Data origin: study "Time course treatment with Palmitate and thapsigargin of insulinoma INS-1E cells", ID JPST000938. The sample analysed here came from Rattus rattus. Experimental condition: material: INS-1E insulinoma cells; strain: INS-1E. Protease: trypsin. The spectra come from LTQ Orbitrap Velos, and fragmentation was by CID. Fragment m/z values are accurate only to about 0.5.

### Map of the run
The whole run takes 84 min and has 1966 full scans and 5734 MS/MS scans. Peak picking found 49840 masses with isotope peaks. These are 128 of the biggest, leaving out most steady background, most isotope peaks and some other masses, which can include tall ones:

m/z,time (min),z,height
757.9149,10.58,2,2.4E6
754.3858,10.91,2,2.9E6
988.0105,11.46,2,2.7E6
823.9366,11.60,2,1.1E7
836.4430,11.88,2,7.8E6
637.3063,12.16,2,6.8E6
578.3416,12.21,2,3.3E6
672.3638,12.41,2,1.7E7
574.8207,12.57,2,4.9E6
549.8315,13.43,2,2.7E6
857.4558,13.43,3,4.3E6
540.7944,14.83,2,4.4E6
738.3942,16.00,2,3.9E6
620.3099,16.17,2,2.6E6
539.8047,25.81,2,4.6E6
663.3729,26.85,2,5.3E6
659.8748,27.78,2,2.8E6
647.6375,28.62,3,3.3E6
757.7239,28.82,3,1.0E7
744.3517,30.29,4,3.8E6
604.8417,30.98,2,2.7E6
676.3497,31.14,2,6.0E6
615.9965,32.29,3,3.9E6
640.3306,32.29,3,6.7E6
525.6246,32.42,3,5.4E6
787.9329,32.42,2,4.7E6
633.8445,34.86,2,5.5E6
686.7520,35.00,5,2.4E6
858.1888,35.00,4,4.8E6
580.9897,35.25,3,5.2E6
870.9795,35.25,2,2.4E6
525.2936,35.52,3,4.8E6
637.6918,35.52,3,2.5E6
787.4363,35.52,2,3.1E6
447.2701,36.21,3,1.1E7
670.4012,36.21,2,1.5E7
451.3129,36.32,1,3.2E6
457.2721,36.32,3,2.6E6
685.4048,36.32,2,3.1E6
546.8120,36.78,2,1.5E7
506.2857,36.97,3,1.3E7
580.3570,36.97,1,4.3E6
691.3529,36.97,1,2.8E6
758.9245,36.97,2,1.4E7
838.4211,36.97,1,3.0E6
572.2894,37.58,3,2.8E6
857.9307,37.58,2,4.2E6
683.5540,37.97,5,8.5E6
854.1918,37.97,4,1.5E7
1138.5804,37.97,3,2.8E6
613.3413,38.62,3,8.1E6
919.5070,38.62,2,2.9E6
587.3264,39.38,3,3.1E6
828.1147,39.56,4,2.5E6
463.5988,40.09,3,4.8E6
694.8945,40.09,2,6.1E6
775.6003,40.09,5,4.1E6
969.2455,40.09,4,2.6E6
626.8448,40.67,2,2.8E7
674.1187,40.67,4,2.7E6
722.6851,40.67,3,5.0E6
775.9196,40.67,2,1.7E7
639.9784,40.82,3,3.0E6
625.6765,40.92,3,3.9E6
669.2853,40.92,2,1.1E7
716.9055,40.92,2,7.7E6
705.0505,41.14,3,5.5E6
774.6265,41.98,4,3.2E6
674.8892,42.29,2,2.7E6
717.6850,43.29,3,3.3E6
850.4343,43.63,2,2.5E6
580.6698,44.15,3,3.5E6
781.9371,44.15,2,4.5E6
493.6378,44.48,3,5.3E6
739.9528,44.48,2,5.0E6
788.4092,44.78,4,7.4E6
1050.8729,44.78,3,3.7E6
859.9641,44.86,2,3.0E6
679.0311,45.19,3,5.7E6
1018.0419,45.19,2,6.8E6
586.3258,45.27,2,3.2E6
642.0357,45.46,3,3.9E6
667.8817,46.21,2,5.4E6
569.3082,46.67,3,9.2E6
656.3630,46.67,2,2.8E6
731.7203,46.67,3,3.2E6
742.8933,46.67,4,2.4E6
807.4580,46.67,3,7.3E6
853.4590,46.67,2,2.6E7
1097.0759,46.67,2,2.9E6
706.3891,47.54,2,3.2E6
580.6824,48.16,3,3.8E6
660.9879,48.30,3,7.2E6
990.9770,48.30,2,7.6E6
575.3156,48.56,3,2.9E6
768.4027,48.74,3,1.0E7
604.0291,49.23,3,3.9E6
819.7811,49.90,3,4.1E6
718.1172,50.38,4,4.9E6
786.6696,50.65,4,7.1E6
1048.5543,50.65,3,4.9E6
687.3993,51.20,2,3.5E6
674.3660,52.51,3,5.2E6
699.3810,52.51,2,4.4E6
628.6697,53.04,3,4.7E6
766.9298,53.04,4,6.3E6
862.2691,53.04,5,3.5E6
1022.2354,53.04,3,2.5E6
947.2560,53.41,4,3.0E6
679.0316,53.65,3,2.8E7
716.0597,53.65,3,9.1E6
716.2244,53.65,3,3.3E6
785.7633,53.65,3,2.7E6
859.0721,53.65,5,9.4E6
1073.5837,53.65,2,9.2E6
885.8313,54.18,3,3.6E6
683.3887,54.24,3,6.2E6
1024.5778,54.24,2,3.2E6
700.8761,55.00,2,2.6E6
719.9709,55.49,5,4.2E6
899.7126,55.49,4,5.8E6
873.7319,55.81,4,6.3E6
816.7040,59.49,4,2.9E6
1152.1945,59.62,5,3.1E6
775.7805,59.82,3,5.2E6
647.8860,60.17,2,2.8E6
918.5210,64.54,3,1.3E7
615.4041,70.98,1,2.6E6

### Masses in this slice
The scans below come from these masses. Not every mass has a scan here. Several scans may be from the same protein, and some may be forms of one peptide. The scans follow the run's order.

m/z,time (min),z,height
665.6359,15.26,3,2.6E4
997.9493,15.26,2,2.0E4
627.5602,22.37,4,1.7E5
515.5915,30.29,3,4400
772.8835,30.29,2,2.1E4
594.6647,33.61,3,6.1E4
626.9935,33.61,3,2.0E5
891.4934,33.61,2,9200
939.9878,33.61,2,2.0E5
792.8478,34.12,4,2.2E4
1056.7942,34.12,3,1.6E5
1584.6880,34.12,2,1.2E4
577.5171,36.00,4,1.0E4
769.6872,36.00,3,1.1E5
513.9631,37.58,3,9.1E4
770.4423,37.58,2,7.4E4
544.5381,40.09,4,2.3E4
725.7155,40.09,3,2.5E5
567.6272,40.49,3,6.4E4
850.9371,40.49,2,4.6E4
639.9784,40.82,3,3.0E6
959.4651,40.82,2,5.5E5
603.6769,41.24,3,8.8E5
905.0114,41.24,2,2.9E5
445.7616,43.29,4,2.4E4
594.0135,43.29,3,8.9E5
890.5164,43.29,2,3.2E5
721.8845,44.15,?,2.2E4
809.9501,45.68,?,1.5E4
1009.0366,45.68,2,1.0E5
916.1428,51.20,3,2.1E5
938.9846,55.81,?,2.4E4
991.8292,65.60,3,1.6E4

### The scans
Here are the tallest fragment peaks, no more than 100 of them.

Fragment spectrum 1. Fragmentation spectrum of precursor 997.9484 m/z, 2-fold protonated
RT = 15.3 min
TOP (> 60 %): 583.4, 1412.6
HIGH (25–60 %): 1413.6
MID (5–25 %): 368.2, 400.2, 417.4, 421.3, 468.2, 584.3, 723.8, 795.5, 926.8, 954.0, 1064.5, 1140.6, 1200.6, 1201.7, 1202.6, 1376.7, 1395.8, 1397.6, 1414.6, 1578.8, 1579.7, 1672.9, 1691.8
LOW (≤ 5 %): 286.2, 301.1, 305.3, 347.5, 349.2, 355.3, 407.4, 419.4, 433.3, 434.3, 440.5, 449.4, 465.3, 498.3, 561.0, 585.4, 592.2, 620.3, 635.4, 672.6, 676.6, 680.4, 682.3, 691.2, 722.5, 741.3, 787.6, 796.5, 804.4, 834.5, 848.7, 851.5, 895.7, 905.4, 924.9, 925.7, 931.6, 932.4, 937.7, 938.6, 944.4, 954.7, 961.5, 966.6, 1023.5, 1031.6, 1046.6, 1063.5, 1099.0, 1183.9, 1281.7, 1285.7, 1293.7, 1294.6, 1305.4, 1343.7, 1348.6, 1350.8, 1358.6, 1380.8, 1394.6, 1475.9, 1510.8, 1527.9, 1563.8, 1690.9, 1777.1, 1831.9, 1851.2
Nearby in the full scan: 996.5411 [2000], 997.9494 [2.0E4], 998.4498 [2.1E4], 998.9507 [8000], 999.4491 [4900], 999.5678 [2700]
Hits: {"(+304.21)-YDPDHVC(+57.02)NASDNAGR": "99%"}
From: Selenoprotein O (Selenoo, B2GVA1, Rattus norvegicus)
Explained peaks:
m/z 417.4: y4
m/z 804.4: y8
m/z 1200.6: y11
m/z 1412.6: y13
m/z 468.2: b1
m/z 583.4: b2
m/z 680.4: b3
m/z 795.5: b4
m/z 932.4: b5
m/z 1376.7: b9
m/z 1578.8: b11
m/z 400.2: y4-NH3
m/z 1394.6: y13-H2O
m/z 1358.6: b9-H2O
m/z 440.5: a1
m/z 584.3: b2 isotope
m/z 796.5: b4 isotope
m/z 1201.7: y11 isotope
m/z 1413.6: y13 isotope
m/z 1579.7: b11 isotope

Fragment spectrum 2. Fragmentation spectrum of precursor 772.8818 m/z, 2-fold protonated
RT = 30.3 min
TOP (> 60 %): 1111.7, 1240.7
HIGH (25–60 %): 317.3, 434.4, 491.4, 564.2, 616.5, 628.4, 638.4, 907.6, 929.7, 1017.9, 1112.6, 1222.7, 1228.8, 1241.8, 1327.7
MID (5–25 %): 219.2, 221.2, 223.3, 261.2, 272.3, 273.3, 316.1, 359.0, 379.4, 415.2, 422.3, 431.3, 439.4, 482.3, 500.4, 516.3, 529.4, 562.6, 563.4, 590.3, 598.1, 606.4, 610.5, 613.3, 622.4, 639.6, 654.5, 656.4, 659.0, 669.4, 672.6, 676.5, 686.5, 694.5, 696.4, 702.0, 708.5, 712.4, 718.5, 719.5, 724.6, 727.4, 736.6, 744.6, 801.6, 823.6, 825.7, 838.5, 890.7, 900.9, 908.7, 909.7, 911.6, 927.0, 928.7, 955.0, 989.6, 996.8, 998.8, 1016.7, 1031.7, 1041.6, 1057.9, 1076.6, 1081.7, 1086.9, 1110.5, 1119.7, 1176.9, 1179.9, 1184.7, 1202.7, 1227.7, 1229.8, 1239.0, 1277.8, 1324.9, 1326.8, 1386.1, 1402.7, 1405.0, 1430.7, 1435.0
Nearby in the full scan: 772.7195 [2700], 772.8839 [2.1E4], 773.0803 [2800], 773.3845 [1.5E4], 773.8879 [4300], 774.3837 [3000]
Hits: {"(+304.21)-EGFYQSPDAAR": "99%"}
From: Multiple epidermal growth factor-like domains protein 9 (Megf9, A6J807, Rattus norvegicus)
Explained peaks:
m/z 317.3: y3
m/z 529.4: y5
m/z 616.5: y6
m/z 744.6: y7
m/z 907.6: y8
m/z 1111.7: y10
m/z 434.4: b1
m/z 491.4: b2
m/z 638.4: b3
m/z 801.6: b4
m/z 929.7: b5
m/z 1016.7: b6
m/z 1228.8: b8
m/z 727.4: y7-NH3
m/z 911.6: b5-H2O
m/z 610.5: a3
m/z 639.6: b3 isotope
m/z 908.7: y8 isotope
m/z 1112.6: y10 isotope
m/z 1229.8: b8 isotope

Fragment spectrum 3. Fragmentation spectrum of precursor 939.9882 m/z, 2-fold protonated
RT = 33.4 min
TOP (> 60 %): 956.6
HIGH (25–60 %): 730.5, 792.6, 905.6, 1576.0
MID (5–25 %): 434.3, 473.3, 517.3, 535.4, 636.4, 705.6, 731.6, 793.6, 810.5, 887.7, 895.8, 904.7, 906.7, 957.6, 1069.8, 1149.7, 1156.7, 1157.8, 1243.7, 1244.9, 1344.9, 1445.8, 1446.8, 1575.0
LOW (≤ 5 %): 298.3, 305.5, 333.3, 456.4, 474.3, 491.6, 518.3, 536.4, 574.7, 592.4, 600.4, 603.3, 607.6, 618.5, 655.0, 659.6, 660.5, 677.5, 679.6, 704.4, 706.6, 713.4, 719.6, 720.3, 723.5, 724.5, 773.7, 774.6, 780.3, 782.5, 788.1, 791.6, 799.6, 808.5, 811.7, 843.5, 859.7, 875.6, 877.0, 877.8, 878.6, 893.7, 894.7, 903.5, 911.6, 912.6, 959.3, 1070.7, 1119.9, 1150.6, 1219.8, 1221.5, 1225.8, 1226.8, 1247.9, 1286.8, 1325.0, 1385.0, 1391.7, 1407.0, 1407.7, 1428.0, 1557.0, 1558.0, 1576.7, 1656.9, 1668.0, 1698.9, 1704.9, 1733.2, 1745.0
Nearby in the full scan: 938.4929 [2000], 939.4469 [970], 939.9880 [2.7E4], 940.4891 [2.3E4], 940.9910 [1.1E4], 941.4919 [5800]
Hits: {"(+304.21)-ETTSSIPEAGEGQIR": "99%"}
From: Iron-sulfur cluster assembly 2 homolog, mitochondrial (Isca2, A0A8I5ZSL2, Rattus norvegicus)
Explained peaks:
m/z 473.3: y4
m/z 730.5: y7
m/z 956.6: y9
m/z 1069.8: y10
m/z 1156.7: y11
m/z 1243.7: y12
m/z 1344.9: y13
m/z 1445.8: y14
m/z 434.3: b1
m/z 535.4: b2
m/z 636.4: b3
m/z 810.5: b5
m/z 1149.7: b8
m/z 1704.9: b14
m/z 456.4: y4-NH3
m/z 713.4: y7-NH3
m/z 1226.8: y12-NH3
m/z 517.3: b2-H2O
m/z 618.5: b3-H2O
m/z 705.6: b4-H2O
m/z 792.6: b5-H2O
m/z 905.6: b6-H2O
m/z 474.3: y4 isotope
m/z 518.3: b2-H2O isotope
m/z 536.4: b2 isotope
m/z 706.6: b4-H2O isotope
m/z 731.6: y7 isotope
m/z 793.6: b5-H2O isotope
m/z 906.7: b6-H2O isotope
m/z 957.6: y9 isotope
m/z 1070.7: y10 isotope
m/z 1150.6: b8 isotope
m/z 1446.8: y14 isotope

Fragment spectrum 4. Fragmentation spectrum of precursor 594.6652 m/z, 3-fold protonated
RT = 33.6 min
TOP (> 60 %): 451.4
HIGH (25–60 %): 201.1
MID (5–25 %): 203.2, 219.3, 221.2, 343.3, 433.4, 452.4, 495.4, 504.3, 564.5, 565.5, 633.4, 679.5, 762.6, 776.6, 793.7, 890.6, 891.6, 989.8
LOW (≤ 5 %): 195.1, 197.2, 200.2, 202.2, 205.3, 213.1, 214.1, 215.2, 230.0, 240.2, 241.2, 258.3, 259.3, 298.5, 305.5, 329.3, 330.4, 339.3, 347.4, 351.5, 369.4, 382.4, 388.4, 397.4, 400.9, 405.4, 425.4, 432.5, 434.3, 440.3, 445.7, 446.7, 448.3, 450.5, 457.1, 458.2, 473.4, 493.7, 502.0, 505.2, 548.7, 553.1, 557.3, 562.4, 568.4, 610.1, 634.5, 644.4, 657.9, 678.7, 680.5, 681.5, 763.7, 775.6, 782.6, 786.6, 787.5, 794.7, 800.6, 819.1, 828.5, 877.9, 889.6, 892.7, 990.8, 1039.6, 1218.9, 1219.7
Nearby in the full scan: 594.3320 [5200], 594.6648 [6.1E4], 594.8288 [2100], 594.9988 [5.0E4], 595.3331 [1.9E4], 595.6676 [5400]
Hits: {"(+304.21)-QAEEQVNDLK(+304.21)": "99%"}
From: Nucleoprotein TPR (Tpr, F1MA98, Rattus norvegicus)
Explained peaks:
m/z 451.4: y1
m/z 564.5: y2
m/z 679.5: y3
m/z 793.7: y4
m/z 397.4: y4²⁺
m/z 433.4: b1
m/z 504.3: b2
m/z 633.4: b3
m/z 762.6: b4
m/z 890.6: b5
m/z 989.8: b6
m/z 495.4: b6²⁺
m/z 610.1: b8²⁺
m/z 776.6: y4-NH3
m/z 502.0: y6-H2O²⁺
m/z 434.3: b1 isotope
m/z 452.4: y1 isotope
m/z 505.2: b2 isotope
m/z 565.5: y2 isotope
m/z 634.5: b3 isotope
m/z 680.5: y3 isotope
m/z 763.7: b4 isotope
m/z 794.7: y4 isotope
m/z 891.6: b5 isotope
m/z 990.8: b6 isotope

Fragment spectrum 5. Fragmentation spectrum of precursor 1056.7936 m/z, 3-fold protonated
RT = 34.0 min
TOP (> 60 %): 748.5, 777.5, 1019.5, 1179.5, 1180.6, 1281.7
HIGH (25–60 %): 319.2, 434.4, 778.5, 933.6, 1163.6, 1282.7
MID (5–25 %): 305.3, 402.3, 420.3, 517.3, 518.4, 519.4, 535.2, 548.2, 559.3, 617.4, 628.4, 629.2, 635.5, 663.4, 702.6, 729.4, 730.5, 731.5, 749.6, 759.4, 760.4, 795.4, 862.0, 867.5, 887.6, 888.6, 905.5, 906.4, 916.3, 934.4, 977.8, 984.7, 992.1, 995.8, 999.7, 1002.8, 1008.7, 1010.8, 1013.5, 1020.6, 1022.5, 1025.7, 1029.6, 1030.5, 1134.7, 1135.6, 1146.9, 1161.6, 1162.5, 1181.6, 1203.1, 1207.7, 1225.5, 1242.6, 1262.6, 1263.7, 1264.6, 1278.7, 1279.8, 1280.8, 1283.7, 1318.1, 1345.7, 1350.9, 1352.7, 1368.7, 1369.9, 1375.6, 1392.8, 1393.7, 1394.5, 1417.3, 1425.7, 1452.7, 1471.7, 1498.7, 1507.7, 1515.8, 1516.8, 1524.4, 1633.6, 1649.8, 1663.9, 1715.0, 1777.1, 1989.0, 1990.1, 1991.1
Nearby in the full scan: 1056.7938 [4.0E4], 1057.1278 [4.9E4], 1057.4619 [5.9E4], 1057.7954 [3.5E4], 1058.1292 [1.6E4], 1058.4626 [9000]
Hits: {"(+304.21)-ENSLGQNSFSM(+15.99)M(+15.99)NNVC(+57.02)NQNQDTGSR": "99%"}
From: Membrane-bound glycerophospholipid O-acyltransferase 2 (Mboat2, Q3T1J2, Rattus norvegicus)
Explained peaks:
m/z 319.2: y3
m/z 420.3: y4
m/z 535.2: y5
m/z 663.4: y6
m/z 777.5: y7
m/z 905.5: y8
m/z 1019.5: y9
m/z 1179.5: y10
m/z 1278.7: y11
m/z 1392.8: y12
m/z 434.4: b1
m/z 635.5: b3
m/z 748.5: b4
m/z 933.6: b6
m/z 1134.7: b8
m/z 1281.7: b9
m/z 1368.7: b10
m/z 1515.8: b11
m/z 995.8: b15²⁺
m/z 1425.7: b22²⁺
m/z 402.3: y4-H2O
m/z 517.3: y5-H2O
m/z 759.4: y7-H2O
m/z 1161.6: y10-H2O
m/z 1162.5: y10-NH3
m/z 617.4: b3-H2O
m/z 731.5: b4-NH3
m/z 1029.6: b7-H2O
m/z 1030.5: b7-NH3
m/z 1264.6: b9-NH3
m/z 1498.7: b11-NH3
m/z 749.6: b4 isotope
m/z 778.5: y7 isotope
m/z 906.4: y8 isotope
m/z 1020.6: y9 isotope
m/z 1135.6: b8 isotope
m/z 1180.6: y10 isotope
m/z 1279.8: y11 isotope
m/z 1282.7: b9 isotope
m/z 1369.9: b10 isotope
m/z 1393.7: y12 isotope
m/z 1516.8: b11 isotope

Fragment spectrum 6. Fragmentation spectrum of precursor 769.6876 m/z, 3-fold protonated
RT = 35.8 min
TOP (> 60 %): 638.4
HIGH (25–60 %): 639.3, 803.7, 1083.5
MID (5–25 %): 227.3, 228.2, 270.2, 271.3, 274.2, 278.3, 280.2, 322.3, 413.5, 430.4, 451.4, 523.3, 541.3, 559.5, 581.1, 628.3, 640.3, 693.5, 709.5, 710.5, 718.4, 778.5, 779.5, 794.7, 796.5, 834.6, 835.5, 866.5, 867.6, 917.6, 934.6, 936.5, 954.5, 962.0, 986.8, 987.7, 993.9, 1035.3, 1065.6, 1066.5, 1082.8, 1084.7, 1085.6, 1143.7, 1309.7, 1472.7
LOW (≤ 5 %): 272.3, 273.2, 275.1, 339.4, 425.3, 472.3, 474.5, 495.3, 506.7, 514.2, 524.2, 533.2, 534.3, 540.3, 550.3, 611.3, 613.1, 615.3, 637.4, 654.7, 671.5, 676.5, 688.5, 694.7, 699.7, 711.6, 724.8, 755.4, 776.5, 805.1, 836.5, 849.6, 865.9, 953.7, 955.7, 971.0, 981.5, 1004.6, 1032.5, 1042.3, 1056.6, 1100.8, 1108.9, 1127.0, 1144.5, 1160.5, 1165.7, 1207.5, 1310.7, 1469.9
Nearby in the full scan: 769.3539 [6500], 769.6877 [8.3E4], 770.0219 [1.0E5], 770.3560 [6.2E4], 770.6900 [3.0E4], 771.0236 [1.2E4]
Hits: {"(+304.21)-W(+31.99)DASASEPEYM(+15.99)EEVRR": "85%", "something else": "15%"}
From: Mitofusin-2 (Mfn2, Q8R500, Rattus norvegicus)
Explained peaks:
m/z 430.4: y3
m/z 559.5: y4
m/z 688.5: y5
m/z 835.5: y6
m/z 613.1: y9²⁺
m/z 523.3: b1
m/z 638.4: b2
m/z 709.5: b3
m/z 796.5: b4
m/z 867.6: b5
m/z 954.5: b6
m/z 1083.5: b7
m/z 1309.7: b9
m/z 1472.7: b10
m/z 981.5: y7-NH3
m/z 778.5: b4-H2O
m/z 936.5: b6-H2O
m/z 1065.6: b7-H2O
m/z 495.3: a1
m/z 524.2: b1 isotope
m/z 639.3: b2 isotope
m/z 710.5: b3 isotope
m/z 836.5: y6 isotope
m/z 955.7: b6 isotope
m/z 1066.5: b7-H2O isotope
m/z 1084.7: b7 isotope
m/z 1310.7: b9 isotope

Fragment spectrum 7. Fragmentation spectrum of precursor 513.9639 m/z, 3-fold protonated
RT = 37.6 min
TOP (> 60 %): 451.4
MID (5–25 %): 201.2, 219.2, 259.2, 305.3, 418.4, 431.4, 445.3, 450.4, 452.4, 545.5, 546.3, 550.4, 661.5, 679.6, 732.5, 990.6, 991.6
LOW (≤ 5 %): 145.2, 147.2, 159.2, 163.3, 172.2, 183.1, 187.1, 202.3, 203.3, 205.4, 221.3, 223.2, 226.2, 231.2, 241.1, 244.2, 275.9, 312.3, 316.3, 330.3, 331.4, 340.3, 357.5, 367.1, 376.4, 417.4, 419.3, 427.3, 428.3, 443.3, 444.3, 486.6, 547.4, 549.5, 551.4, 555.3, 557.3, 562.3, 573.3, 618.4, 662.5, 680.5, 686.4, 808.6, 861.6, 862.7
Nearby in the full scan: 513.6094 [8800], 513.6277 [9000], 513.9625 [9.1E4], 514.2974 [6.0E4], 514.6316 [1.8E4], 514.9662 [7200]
Hits: {"(+304.21)-LQDAEEVK(+304.21)": "99%"}
From: Kinesin heavy chain isoform 5C (Kif5c, P56536, Rattus norvegicus)
Explained peaks:
m/z 451.4: y1
m/z 550.4: y2
m/z 275.9: y2²⁺
m/z 679.6: y3
m/z 340.3: y3²⁺
m/z 808.6: y4
m/z 418.4: b1
m/z 546.3: b2
m/z 732.5: b4
m/z 861.6: b5
m/z 990.6: b6
m/z 545.5: b7²⁺
m/z 419.3: b1 isotope
m/z 452.4: y1 isotope
m/z 547.4: b2 isotope
m/z 551.4: y2 isotope
m/z 680.5: y3 isotope
m/z 862.7: b5 isotope
m/z 991.6: b6 isotope

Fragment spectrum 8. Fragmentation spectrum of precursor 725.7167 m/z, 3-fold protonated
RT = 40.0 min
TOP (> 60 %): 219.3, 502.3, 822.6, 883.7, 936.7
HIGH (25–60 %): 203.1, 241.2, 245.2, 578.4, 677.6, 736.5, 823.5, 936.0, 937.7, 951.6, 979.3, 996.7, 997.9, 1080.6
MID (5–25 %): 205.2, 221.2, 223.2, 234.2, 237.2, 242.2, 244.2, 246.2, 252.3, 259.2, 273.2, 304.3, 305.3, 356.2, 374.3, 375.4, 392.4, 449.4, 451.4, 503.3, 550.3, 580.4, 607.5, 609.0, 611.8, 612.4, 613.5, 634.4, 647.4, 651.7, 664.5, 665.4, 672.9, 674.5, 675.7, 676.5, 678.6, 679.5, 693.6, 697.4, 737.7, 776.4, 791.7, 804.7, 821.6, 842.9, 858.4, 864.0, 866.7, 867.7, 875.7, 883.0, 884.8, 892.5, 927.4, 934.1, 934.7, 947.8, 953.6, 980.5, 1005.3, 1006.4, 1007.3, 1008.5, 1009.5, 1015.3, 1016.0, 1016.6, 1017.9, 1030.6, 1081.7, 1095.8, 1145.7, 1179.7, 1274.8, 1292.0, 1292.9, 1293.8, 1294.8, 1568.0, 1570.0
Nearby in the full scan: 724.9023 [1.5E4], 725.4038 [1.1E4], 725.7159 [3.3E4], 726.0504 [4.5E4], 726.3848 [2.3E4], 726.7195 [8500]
Hits: {"(+304.21)-SGEEDEEVLFK(+304.21)ER": "99%"}
From: E3 SUMO-protein ligase RanBP2 (Ranbp2, A0A8I5YC36, Rattus norvegicus)
Explained peaks:
m/z 304.3: y2
m/z 736.5: y3
m/z 883.7: y4
m/z 996.7: y5
m/z 1095.8: y6
m/z 677.6: y8²⁺
m/z 864.0: y11²⁺
m/z 892.5: y12²⁺
m/z 392.4: b1
m/z 449.4: b2
m/z 578.4: b3
m/z 822.6: b5
m/z 951.6: b6
m/z 1080.6: b7
m/z 1179.7: b8
m/z 936.7: b11²⁺
m/z 550.3: a3
m/z 679.5: a4
m/z 823.5: b5 isotope
m/z 884.8: y4 isotope
m/z 997.9: y5 isotope
m/z 1081.7: b7 isotope

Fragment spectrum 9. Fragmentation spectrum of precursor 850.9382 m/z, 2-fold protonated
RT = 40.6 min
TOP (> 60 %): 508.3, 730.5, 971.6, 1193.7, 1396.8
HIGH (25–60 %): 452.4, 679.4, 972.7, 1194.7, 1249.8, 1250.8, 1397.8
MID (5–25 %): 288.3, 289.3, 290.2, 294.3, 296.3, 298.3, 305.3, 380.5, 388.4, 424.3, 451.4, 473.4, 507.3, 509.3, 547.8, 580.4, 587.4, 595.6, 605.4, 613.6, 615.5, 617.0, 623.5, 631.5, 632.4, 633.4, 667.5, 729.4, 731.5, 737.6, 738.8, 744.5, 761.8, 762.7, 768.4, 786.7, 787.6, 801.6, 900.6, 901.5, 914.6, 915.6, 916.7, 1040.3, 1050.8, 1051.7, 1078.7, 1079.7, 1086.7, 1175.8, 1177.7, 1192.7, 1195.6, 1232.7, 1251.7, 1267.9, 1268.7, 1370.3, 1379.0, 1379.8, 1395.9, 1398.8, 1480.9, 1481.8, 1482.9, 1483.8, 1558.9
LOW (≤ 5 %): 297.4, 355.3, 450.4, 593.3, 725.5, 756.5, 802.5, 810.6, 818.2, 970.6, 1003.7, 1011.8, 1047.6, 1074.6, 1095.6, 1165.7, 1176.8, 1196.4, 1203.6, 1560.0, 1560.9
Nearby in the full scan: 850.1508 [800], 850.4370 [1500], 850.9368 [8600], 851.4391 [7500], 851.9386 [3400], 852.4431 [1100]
Hits: {"(+304.21)-FYDANYDGK(+304.21)": "99%"}
From: Microtubule-associated protein RP/EB family member 2 (Mapre2, Q3B8Q0, Rattus norvegicus)
Explained peaks:
m/z 451.4: y1
m/z 508.3: y2
m/z 623.5: y3
m/z 786.7: y4
m/z 900.6: y5
m/z 971.6: y6
m/z 1086.7: y7
m/z 1249.8: y8
m/z 452.4: b1
m/z 615.5: b2
m/z 730.5: b3
m/z 801.6: b4
m/z 915.6: b5
m/z 1078.7: b6
m/z 1193.7: b7
m/z 605.4: y3-H2O
m/z 1175.8: b7-H2O
m/z 424.3: a1
m/z 587.4: a2
m/z 1165.7: a7
m/z 509.3: y2 isotope
m/z 731.5: b3 isotope
m/z 802.5: b4 isotope
m/z 901.5: y5 isotope
m/z 972.7: y6 isotope
m/z 1079.7: b6 isotope
m/z 1194.7: b7 isotope

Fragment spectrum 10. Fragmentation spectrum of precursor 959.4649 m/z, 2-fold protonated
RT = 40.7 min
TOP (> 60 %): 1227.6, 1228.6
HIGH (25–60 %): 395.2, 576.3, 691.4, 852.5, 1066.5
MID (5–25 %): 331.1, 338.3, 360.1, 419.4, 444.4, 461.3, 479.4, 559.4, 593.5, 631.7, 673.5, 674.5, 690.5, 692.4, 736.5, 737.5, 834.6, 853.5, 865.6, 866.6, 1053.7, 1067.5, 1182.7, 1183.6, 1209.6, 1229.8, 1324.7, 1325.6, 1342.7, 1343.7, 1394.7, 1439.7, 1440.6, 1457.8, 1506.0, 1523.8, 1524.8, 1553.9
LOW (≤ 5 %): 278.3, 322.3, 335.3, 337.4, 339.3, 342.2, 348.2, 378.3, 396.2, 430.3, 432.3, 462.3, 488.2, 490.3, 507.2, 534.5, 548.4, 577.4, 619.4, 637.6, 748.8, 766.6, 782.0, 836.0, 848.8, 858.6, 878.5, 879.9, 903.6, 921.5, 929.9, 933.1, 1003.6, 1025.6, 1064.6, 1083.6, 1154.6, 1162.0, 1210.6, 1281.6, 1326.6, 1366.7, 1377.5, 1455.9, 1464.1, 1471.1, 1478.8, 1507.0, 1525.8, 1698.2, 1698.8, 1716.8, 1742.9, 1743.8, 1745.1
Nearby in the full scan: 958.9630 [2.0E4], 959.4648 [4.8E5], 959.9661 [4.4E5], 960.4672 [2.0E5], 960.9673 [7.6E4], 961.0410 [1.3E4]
Hits: {"(+304.21)-RDDGSW(+31.99)EVIEGYR": "90%"}
From: Glutamate dehydrogenase 1, mitochondrial (Glud1, P10860, Rattus norvegicus)
Explained peaks:
m/z 338.3: y2
m/z 395.2: y3
m/z 736.5: y6
m/z 865.6: y7
m/z 1083.6: y8
m/z 1227.6: y10
m/z 1342.7: y11
m/z 1457.8: y12
m/z 461.3: b1
m/z 576.3: b2
m/z 691.4: b3
m/z 1053.7: b6
m/z 1182.7: b7
m/z 1281.6: b8
m/z 1394.7: b9
m/z 1523.8: b10
m/z 1743.8: b12
m/z 378.3: y3-NH3
m/z 507.2: y4-NH3
m/z 619.4: y5-H2O
m/z 1066.5: y8-NH3
m/z 1209.6: y10-H2O
m/z 1324.7: y11-H2O
m/z 1325.6: y11-NH3
m/z 1439.7: y12-H2O
m/z 559.4: b2-NH3
m/z 673.5: b3-H2O
m/z 548.4: a2
m/z 1154.6: a7
m/z 1366.7: a9
m/z 396.2: y3 isotope
m/z 462.3: b1 isotope
m/z 577.4: b2 isotope
m/z 692.4: b3 isotope
m/z 737.5: y6 isotope
m/z 1067.5: y8-NH3 isotope
m/z 1183.6: b7 isotope
m/z 1228.6: y10 isotope
m/z 1326.6: y11-NH3 isotope
m/z 1343.7: y11 isotope
m/z 1524.8: b10 isotope

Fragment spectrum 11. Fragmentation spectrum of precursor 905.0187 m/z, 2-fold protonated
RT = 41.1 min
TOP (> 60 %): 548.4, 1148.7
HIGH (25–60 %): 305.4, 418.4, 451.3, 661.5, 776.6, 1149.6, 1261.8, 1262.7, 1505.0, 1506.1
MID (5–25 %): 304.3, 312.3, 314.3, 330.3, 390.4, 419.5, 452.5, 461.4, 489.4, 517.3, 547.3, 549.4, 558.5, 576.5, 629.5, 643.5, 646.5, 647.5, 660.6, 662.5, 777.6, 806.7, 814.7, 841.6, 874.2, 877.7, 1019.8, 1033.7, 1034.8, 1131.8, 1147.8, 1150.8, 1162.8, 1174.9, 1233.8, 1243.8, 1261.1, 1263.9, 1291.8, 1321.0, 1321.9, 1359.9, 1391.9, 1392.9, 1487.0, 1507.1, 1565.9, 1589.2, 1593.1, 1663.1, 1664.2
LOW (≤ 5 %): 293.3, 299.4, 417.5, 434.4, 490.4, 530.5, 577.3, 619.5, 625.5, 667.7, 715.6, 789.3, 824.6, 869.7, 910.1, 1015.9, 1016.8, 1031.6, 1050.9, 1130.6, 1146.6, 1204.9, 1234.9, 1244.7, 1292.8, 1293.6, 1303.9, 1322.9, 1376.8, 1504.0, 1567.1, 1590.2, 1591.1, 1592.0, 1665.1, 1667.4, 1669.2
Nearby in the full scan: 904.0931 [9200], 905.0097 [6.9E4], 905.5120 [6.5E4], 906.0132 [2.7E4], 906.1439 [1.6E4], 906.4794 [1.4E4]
Hits: {"(+304.21)-LASAEEQDLPK(+304.21)": "90%"}
From: Phosphoacetylglucosamine mutase (Pgm3, A6I1U8, Rattus norvegicus)
Explained peaks:
m/z 451.3: y1
m/z 661.5: y3
m/z 1033.7: y6
m/z 1162.8: y7
m/z 1321.0: y9
m/z 1391.9: y10
m/z 418.4: b1
m/z 489.4: b2
m/z 576.5: b3
m/z 647.5: b4
m/z 1148.7: b8
m/z 1261.8: b9
m/z 434.4: y1-NH3
m/z 530.5: y2-H2O
m/z 643.5: y3-H2O
m/z 558.5: b3-H2O
m/z 629.5: b4-H2O
m/z 1130.6: b8-H2O
m/z 1243.8: b9-H2O
m/z 390.4: a1
m/z 461.4: a2
m/z 619.5: a4
m/z 548.4: y2 or a3
m/z 776.6: y4 or b5
m/z 419.5: b1 isotope
m/z 452.5: y1 isotope
m/z 490.4: b2 isotope
m/z 577.3: b3 isotope
m/z 662.5: y3 isotope
m/z 1034.8: y6 isotope
m/z 1149.6: b8 isotope
m/z 1262.7: b9 isotope
m/z 1321.9: y9 isotope
m/z 1392.9: y10 isotope

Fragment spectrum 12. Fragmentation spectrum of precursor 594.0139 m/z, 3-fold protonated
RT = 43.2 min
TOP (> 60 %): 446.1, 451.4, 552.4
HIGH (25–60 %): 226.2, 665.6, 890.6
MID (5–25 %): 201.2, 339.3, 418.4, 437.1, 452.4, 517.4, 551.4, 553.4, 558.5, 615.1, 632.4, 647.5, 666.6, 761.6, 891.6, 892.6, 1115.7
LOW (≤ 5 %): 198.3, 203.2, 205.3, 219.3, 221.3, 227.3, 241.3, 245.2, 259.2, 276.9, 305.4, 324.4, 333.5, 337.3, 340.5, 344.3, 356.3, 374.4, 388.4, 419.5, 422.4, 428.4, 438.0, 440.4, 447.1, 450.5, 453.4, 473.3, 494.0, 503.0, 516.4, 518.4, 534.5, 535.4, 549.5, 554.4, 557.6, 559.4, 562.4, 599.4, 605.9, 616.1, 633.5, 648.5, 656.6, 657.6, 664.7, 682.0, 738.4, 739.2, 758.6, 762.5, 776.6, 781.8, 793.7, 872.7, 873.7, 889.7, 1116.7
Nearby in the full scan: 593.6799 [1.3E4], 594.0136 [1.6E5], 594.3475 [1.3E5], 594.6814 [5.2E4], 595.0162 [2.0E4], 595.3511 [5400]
Hits: {"(+304.21)-LVDEEPQLTK(+304.21)": "99%"}
From: ATP binding cassette subfamily F member 2 (Abcf2, A0A096MIV5, Rattus norvegicus)
Explained peaks:
m/z 451.4: y1
m/z 226.2: y1²⁺
m/z 552.4: y2
m/z 276.9: y2²⁺
m/z 333.5: y3²⁺
m/z 890.6: y5
m/z 418.4: b1
m/z 517.4: b2
m/z 761.6: b4
m/z 1115.7: b7
m/z 558.5: b7²⁺
m/z 615.1: b8²⁺
m/z 647.5: y3-H2O
m/z 437.1: y5-H2O²⁺ or b5-H2O²⁺
m/z 446.1: y5²⁺ or b5²⁺
m/z 665.6: y3 or b9²⁺
m/z 419.5: b1 isotope
m/z 452.4: y1 isotope
m/z 518.4: b2 isotope
m/z 553.4: y2 isotope
m/z 648.5: y3-H2O isotope
m/z 762.5: b4 isotope
m/z 891.6: y5 isotope
m/z 1116.7: b7 isotope

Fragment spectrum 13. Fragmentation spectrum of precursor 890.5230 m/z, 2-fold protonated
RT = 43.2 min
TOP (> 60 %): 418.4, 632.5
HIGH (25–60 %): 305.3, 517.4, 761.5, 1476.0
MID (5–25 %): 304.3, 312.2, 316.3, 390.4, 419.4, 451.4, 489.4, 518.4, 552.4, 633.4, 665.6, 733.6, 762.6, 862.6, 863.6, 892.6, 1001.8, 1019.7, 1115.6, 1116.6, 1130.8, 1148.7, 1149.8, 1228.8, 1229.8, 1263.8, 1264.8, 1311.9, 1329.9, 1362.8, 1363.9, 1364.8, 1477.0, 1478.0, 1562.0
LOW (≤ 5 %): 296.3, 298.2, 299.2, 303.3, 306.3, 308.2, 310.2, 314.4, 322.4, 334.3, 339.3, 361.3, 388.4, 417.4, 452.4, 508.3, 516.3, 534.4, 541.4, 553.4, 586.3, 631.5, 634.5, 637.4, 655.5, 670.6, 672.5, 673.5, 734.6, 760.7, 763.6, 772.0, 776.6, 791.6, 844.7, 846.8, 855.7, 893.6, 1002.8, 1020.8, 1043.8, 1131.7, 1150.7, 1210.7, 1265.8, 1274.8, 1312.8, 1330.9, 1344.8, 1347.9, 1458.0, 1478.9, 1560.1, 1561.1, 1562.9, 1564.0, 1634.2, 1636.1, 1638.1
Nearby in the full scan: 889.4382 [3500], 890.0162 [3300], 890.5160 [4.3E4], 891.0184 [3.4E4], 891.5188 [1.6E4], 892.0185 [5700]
Same neutral mass as scan 12, at another charge and at about the same time. Shared peaks include that scan's b1, b2, b4, b7, y1 and y2.
Hits: {"(+304.21)-LVDEEPQLTK(+304.21)": "90%"}
From: ATP binding cassette subfamily F member 2 (Abcf2, A0A096MIV5, Rattus norvegicus)
Explained peaks:
m/z 451.4: y1
m/z 552.4: y2
m/z 665.6: y3
m/z 1019.7: y6
m/z 1148.7: y7
m/z 1263.8: y8
m/z 1362.8: y9
m/z 418.4: b1
m/z 517.4: b2
m/z 632.5: b3
m/z 761.5: b4
m/z 1115.6: b7
m/z 1228.8: b8
m/z 1329.9: b9
m/z 534.4: y2-H2O
m/z 776.6: y4-NH3
m/z 1001.8: y6-H2O
m/z 1130.8: y7-H2O
m/z 1344.8: y9-H2O
m/z 1210.7: b8-H2O
m/z 1311.9: b9-H2O
m/z 390.4: a1
m/z 489.4: a2
m/z 733.6: a4
m/z 862.6: a5
m/z 419.4: b1 isotope
m/z 452.4: y1 isotope
m/z 518.4: b2 isotope
m/z 553.4: y2 isotope
m/z 633.4: b3 isotope
m/z 762.6: b4 isotope
m/z 1002.8: y6-H2O isotope
m/z 1020.8: y6 isotope
m/z 1116.6: b7 isotope
m/z 1149.8: y7 isotope
m/z 1229.8: b8 isotope
m/z 1264.8: y8 isotope
m/z 1330.9: b9 isotope
m/z 1363.9: y9 isotope

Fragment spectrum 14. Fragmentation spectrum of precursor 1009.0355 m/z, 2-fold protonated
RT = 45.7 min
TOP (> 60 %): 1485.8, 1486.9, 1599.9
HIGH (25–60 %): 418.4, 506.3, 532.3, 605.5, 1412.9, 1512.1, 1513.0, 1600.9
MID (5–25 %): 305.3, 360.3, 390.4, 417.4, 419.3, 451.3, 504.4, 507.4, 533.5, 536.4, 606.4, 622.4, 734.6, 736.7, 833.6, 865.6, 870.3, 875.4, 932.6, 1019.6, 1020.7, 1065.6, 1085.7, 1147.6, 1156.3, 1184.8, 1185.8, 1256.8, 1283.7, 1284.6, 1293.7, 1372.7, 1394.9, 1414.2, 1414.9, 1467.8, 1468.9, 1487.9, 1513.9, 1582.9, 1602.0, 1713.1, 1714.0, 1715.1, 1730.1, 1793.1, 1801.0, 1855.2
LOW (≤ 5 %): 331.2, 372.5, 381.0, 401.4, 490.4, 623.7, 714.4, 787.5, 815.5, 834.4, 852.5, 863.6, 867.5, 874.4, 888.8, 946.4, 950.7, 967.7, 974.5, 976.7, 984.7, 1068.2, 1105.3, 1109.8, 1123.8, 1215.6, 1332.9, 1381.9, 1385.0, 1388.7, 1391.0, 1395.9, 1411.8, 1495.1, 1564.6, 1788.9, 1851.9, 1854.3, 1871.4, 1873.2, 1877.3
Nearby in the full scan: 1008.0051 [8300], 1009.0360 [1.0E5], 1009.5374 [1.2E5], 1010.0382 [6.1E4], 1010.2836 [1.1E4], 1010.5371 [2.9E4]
Hits: {"(+304.21)-TVTQVVPAEGQENGQR": "45%", "something else": "55%"}
From: Apoptotic chromatin condensation inducer in the nucleus (Acin1, E9PST5, Rattus norvegicus), if the peptide is right
Explained peaks:
m/z 360.3: y3
m/z 1085.7: y10
m/z 1184.8: y11
m/z 1283.7: y12
m/z 1411.8: y13
m/z 1513.0: y14
m/z 734.6: b4
m/z 833.6: b5
m/z 932.6: b6
m/z 1414.9: b11
m/z 714.4: y6-NH3
m/z 815.5: b5-H2O
m/z 1284.6: y12 isotope
m/z 1513.9: y14 isotope

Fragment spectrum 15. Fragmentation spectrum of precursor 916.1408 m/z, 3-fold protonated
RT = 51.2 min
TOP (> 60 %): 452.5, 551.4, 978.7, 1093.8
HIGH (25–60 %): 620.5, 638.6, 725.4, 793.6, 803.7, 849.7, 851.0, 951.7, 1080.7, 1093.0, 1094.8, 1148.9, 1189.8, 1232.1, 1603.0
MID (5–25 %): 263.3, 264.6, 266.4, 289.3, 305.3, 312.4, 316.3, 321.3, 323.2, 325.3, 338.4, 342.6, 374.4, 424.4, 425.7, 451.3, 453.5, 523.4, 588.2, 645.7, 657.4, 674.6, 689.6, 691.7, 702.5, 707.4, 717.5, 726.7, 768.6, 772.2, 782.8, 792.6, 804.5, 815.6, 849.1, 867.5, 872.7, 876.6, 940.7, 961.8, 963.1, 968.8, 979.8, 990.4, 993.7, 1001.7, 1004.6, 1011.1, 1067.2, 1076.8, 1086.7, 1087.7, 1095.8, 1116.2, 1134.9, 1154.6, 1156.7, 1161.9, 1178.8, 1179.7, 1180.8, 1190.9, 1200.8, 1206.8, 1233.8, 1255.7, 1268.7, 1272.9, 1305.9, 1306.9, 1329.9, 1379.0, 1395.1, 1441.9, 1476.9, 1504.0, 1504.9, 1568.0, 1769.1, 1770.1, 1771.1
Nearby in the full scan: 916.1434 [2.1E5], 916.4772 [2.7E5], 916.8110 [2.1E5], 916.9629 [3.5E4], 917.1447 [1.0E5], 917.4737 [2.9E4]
Hits: {"(+304.21)-FVSSPEEVM(+15.99)DVIDEGK(+304.21)ANR": "99%"}
From: Kinesin heavy chain isoform 5C (Kif5c, P56536, Rattus norvegicus)
Explained peaks:
m/z 289.3: y2
m/z 792.6: y4
m/z 849.7: y5
m/z 978.7: y6
m/z 1093.8: y7
m/z 1206.8: y8
m/z 1305.9: y9
m/z 1568.0: y11
m/z 963.1: y14²⁺
m/z 452.5: b1
m/z 551.4: b2
m/z 638.6: b3
m/z 725.4: b4
m/z 951.7: b6
m/z 1080.7: b7
m/z 1179.7: b8
m/z 1441.9: b10
m/z 1769.1: b13
m/z 1189.8: y8-NH3
m/z 620.5: b3-H2O
m/z 940.7: b14-H2O²⁺
m/z 424.4: a1
m/z 523.4: a2 or y11³⁺
m/z 453.5: b1 isotope
m/z 979.8: y6 isotope
m/z 1094.8: y7 isotope
m/z 1190.9: y8-NH3 isotope
m/z 1306.9: y9 isotope
m/z 1770.1: b13 isotope

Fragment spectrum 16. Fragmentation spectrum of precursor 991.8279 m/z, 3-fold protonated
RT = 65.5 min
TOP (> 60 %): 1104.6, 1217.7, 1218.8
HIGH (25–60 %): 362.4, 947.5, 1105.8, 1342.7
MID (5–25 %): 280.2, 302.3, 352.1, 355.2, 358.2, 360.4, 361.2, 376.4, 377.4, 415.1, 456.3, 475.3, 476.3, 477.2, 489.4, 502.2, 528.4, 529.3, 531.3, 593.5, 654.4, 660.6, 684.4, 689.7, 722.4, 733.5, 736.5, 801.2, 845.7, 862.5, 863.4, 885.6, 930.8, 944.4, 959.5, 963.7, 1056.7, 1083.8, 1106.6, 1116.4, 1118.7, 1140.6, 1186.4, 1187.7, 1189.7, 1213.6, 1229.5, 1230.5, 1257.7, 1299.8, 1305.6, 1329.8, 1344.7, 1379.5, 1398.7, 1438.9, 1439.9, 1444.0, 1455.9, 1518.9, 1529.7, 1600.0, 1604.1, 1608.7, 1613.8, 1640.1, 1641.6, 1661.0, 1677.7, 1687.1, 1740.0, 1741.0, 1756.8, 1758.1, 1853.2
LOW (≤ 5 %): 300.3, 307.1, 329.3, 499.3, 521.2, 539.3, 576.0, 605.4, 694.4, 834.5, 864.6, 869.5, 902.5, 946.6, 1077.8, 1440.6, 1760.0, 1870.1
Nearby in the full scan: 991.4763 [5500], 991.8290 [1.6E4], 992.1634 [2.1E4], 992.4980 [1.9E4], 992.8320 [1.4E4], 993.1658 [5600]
Hits: unknown

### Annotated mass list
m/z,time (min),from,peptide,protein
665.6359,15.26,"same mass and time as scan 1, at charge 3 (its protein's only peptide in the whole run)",(+304.21)-YDPDHVC(+57.02)NASDNAGR,Selenoo (rests on one peptide)
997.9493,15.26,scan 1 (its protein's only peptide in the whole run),(+304.21)-YDPDHVC(+57.02)NASDNAGR,Selenoo (rests on one peptide)
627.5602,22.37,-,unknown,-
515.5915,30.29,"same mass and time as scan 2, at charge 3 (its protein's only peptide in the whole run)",(+304.21)-EGFYQSPDAAR,Megf9 (rests on one peptide)
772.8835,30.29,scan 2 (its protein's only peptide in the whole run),(+304.21)-EGFYQSPDAAR,Megf9 (rests on one peptide)
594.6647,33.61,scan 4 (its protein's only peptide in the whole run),(+304.21)-QAEEQVNDLK(+304.21),Tpr (rests on one peptide)
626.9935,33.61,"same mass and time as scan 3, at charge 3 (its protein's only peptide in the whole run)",(+304.21)-ETTSSIPEAGEGQIR,Isca2 (rests on one peptide)
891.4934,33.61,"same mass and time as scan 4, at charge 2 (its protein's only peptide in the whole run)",(+304.21)-QAEEQVNDLK(+304.21),Tpr (rests on one peptide)
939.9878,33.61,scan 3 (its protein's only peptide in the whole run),(+304.21)-ETTSSIPEAGEGQIR,Isca2 (rests on one peptide)
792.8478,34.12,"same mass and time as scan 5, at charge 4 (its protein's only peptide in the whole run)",(+304.21)-ENSLGQNSFSM(+15.99)M(+15.99)NNVC(+57.02)NQNQDTGSR,Mboat2 (rests on one peptide)
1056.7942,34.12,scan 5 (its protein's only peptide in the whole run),(+304.21)-ENSLGQNSFSM(+15.99)M(+15.99)NNVC(+57.02)NQNQDTGSR,Mboat2 (rests on one peptide)
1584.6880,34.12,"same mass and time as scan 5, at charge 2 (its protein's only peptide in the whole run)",(+304.21)-ENSLGQNSFSM(+15.99)M(+15.99)NNVC(+57.02)NQNQDTGSR,Mboat2 (rests on one peptide)
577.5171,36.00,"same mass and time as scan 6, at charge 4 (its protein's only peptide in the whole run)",(+304.21)-W(+31.99)DASASEPEYM(+15.99)EEVRR,Mfn2 (rests on one peptide)
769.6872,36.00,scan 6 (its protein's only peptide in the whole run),(+304.21)-W(+31.99)DASASEPEYM(+15.99)EEVRR,Mfn2 (rests on one peptide)
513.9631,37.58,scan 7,(+304.21)-LQDAEEVK(+304.21),Kif5c
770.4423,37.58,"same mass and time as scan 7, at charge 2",(+304.21)-LQDAEEVK(+304.21),Kif5c
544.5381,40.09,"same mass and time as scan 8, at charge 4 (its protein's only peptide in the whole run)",(+304.21)-SGEEDEEVLFK(+304.21)ER,Ranbp2 (rests on one peptide)
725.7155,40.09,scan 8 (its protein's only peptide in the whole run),(+304.21)-SGEEDEEVLFK(+304.21)ER,Ranbp2 (rests on one peptide)
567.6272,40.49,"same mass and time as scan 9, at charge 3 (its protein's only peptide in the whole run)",(+304.21)-FYDANYDGK(+304.21),Mapre2 (rests on one peptide)
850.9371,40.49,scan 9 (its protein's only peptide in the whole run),(+304.21)-FYDANYDGK(+304.21),Mapre2 (rests on one peptide)
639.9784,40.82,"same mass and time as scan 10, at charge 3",(+304.21)-RDDGSW(+31.99)EVIEGYR,Glud1
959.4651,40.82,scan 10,(+304.21)-RDDGSW(+31.99)EVIEGYR,Glud1
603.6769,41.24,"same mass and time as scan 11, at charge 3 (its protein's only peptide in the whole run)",(+304.21)-LASAEEQDLPK(+304.21),Pgm3 (rests on one peptide)
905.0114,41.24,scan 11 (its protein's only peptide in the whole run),(+304.21)-LASAEEQDLPK(+304.21),Pgm3 (rests on one peptide)
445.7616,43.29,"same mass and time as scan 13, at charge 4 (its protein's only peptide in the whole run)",(+304.21)-LVDEEPQLTK(+304.21),Abcf2 (rests on one peptide)
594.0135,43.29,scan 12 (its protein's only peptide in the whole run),(+304.21)-LVDEEPQLTK(+304.21),Abcf2 (rests on one peptide)
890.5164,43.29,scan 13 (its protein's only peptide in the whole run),(+304.21)-LVDEEPQLTK(+304.21),Abcf2 (rests on one peptide)
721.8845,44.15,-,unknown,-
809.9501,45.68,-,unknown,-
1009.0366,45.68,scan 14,(+304.21)-TVTQVVPAEGQENGQR (only a guess),"Acin1, if the peptide is right"
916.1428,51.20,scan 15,(+304.21)-FVSSPEEVM(+15.99)DVIDEGK(+304.21)ANR,Kif5c
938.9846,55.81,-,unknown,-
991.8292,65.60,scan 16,unknown,-

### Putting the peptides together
- Scans 7 and 15: 2 peptides of Kinesin heavy chain isoform 5C (Kif5c, P56536, Rattus norvegicus). These scans cover residues 173-191 and 692-699 of its 955 residues.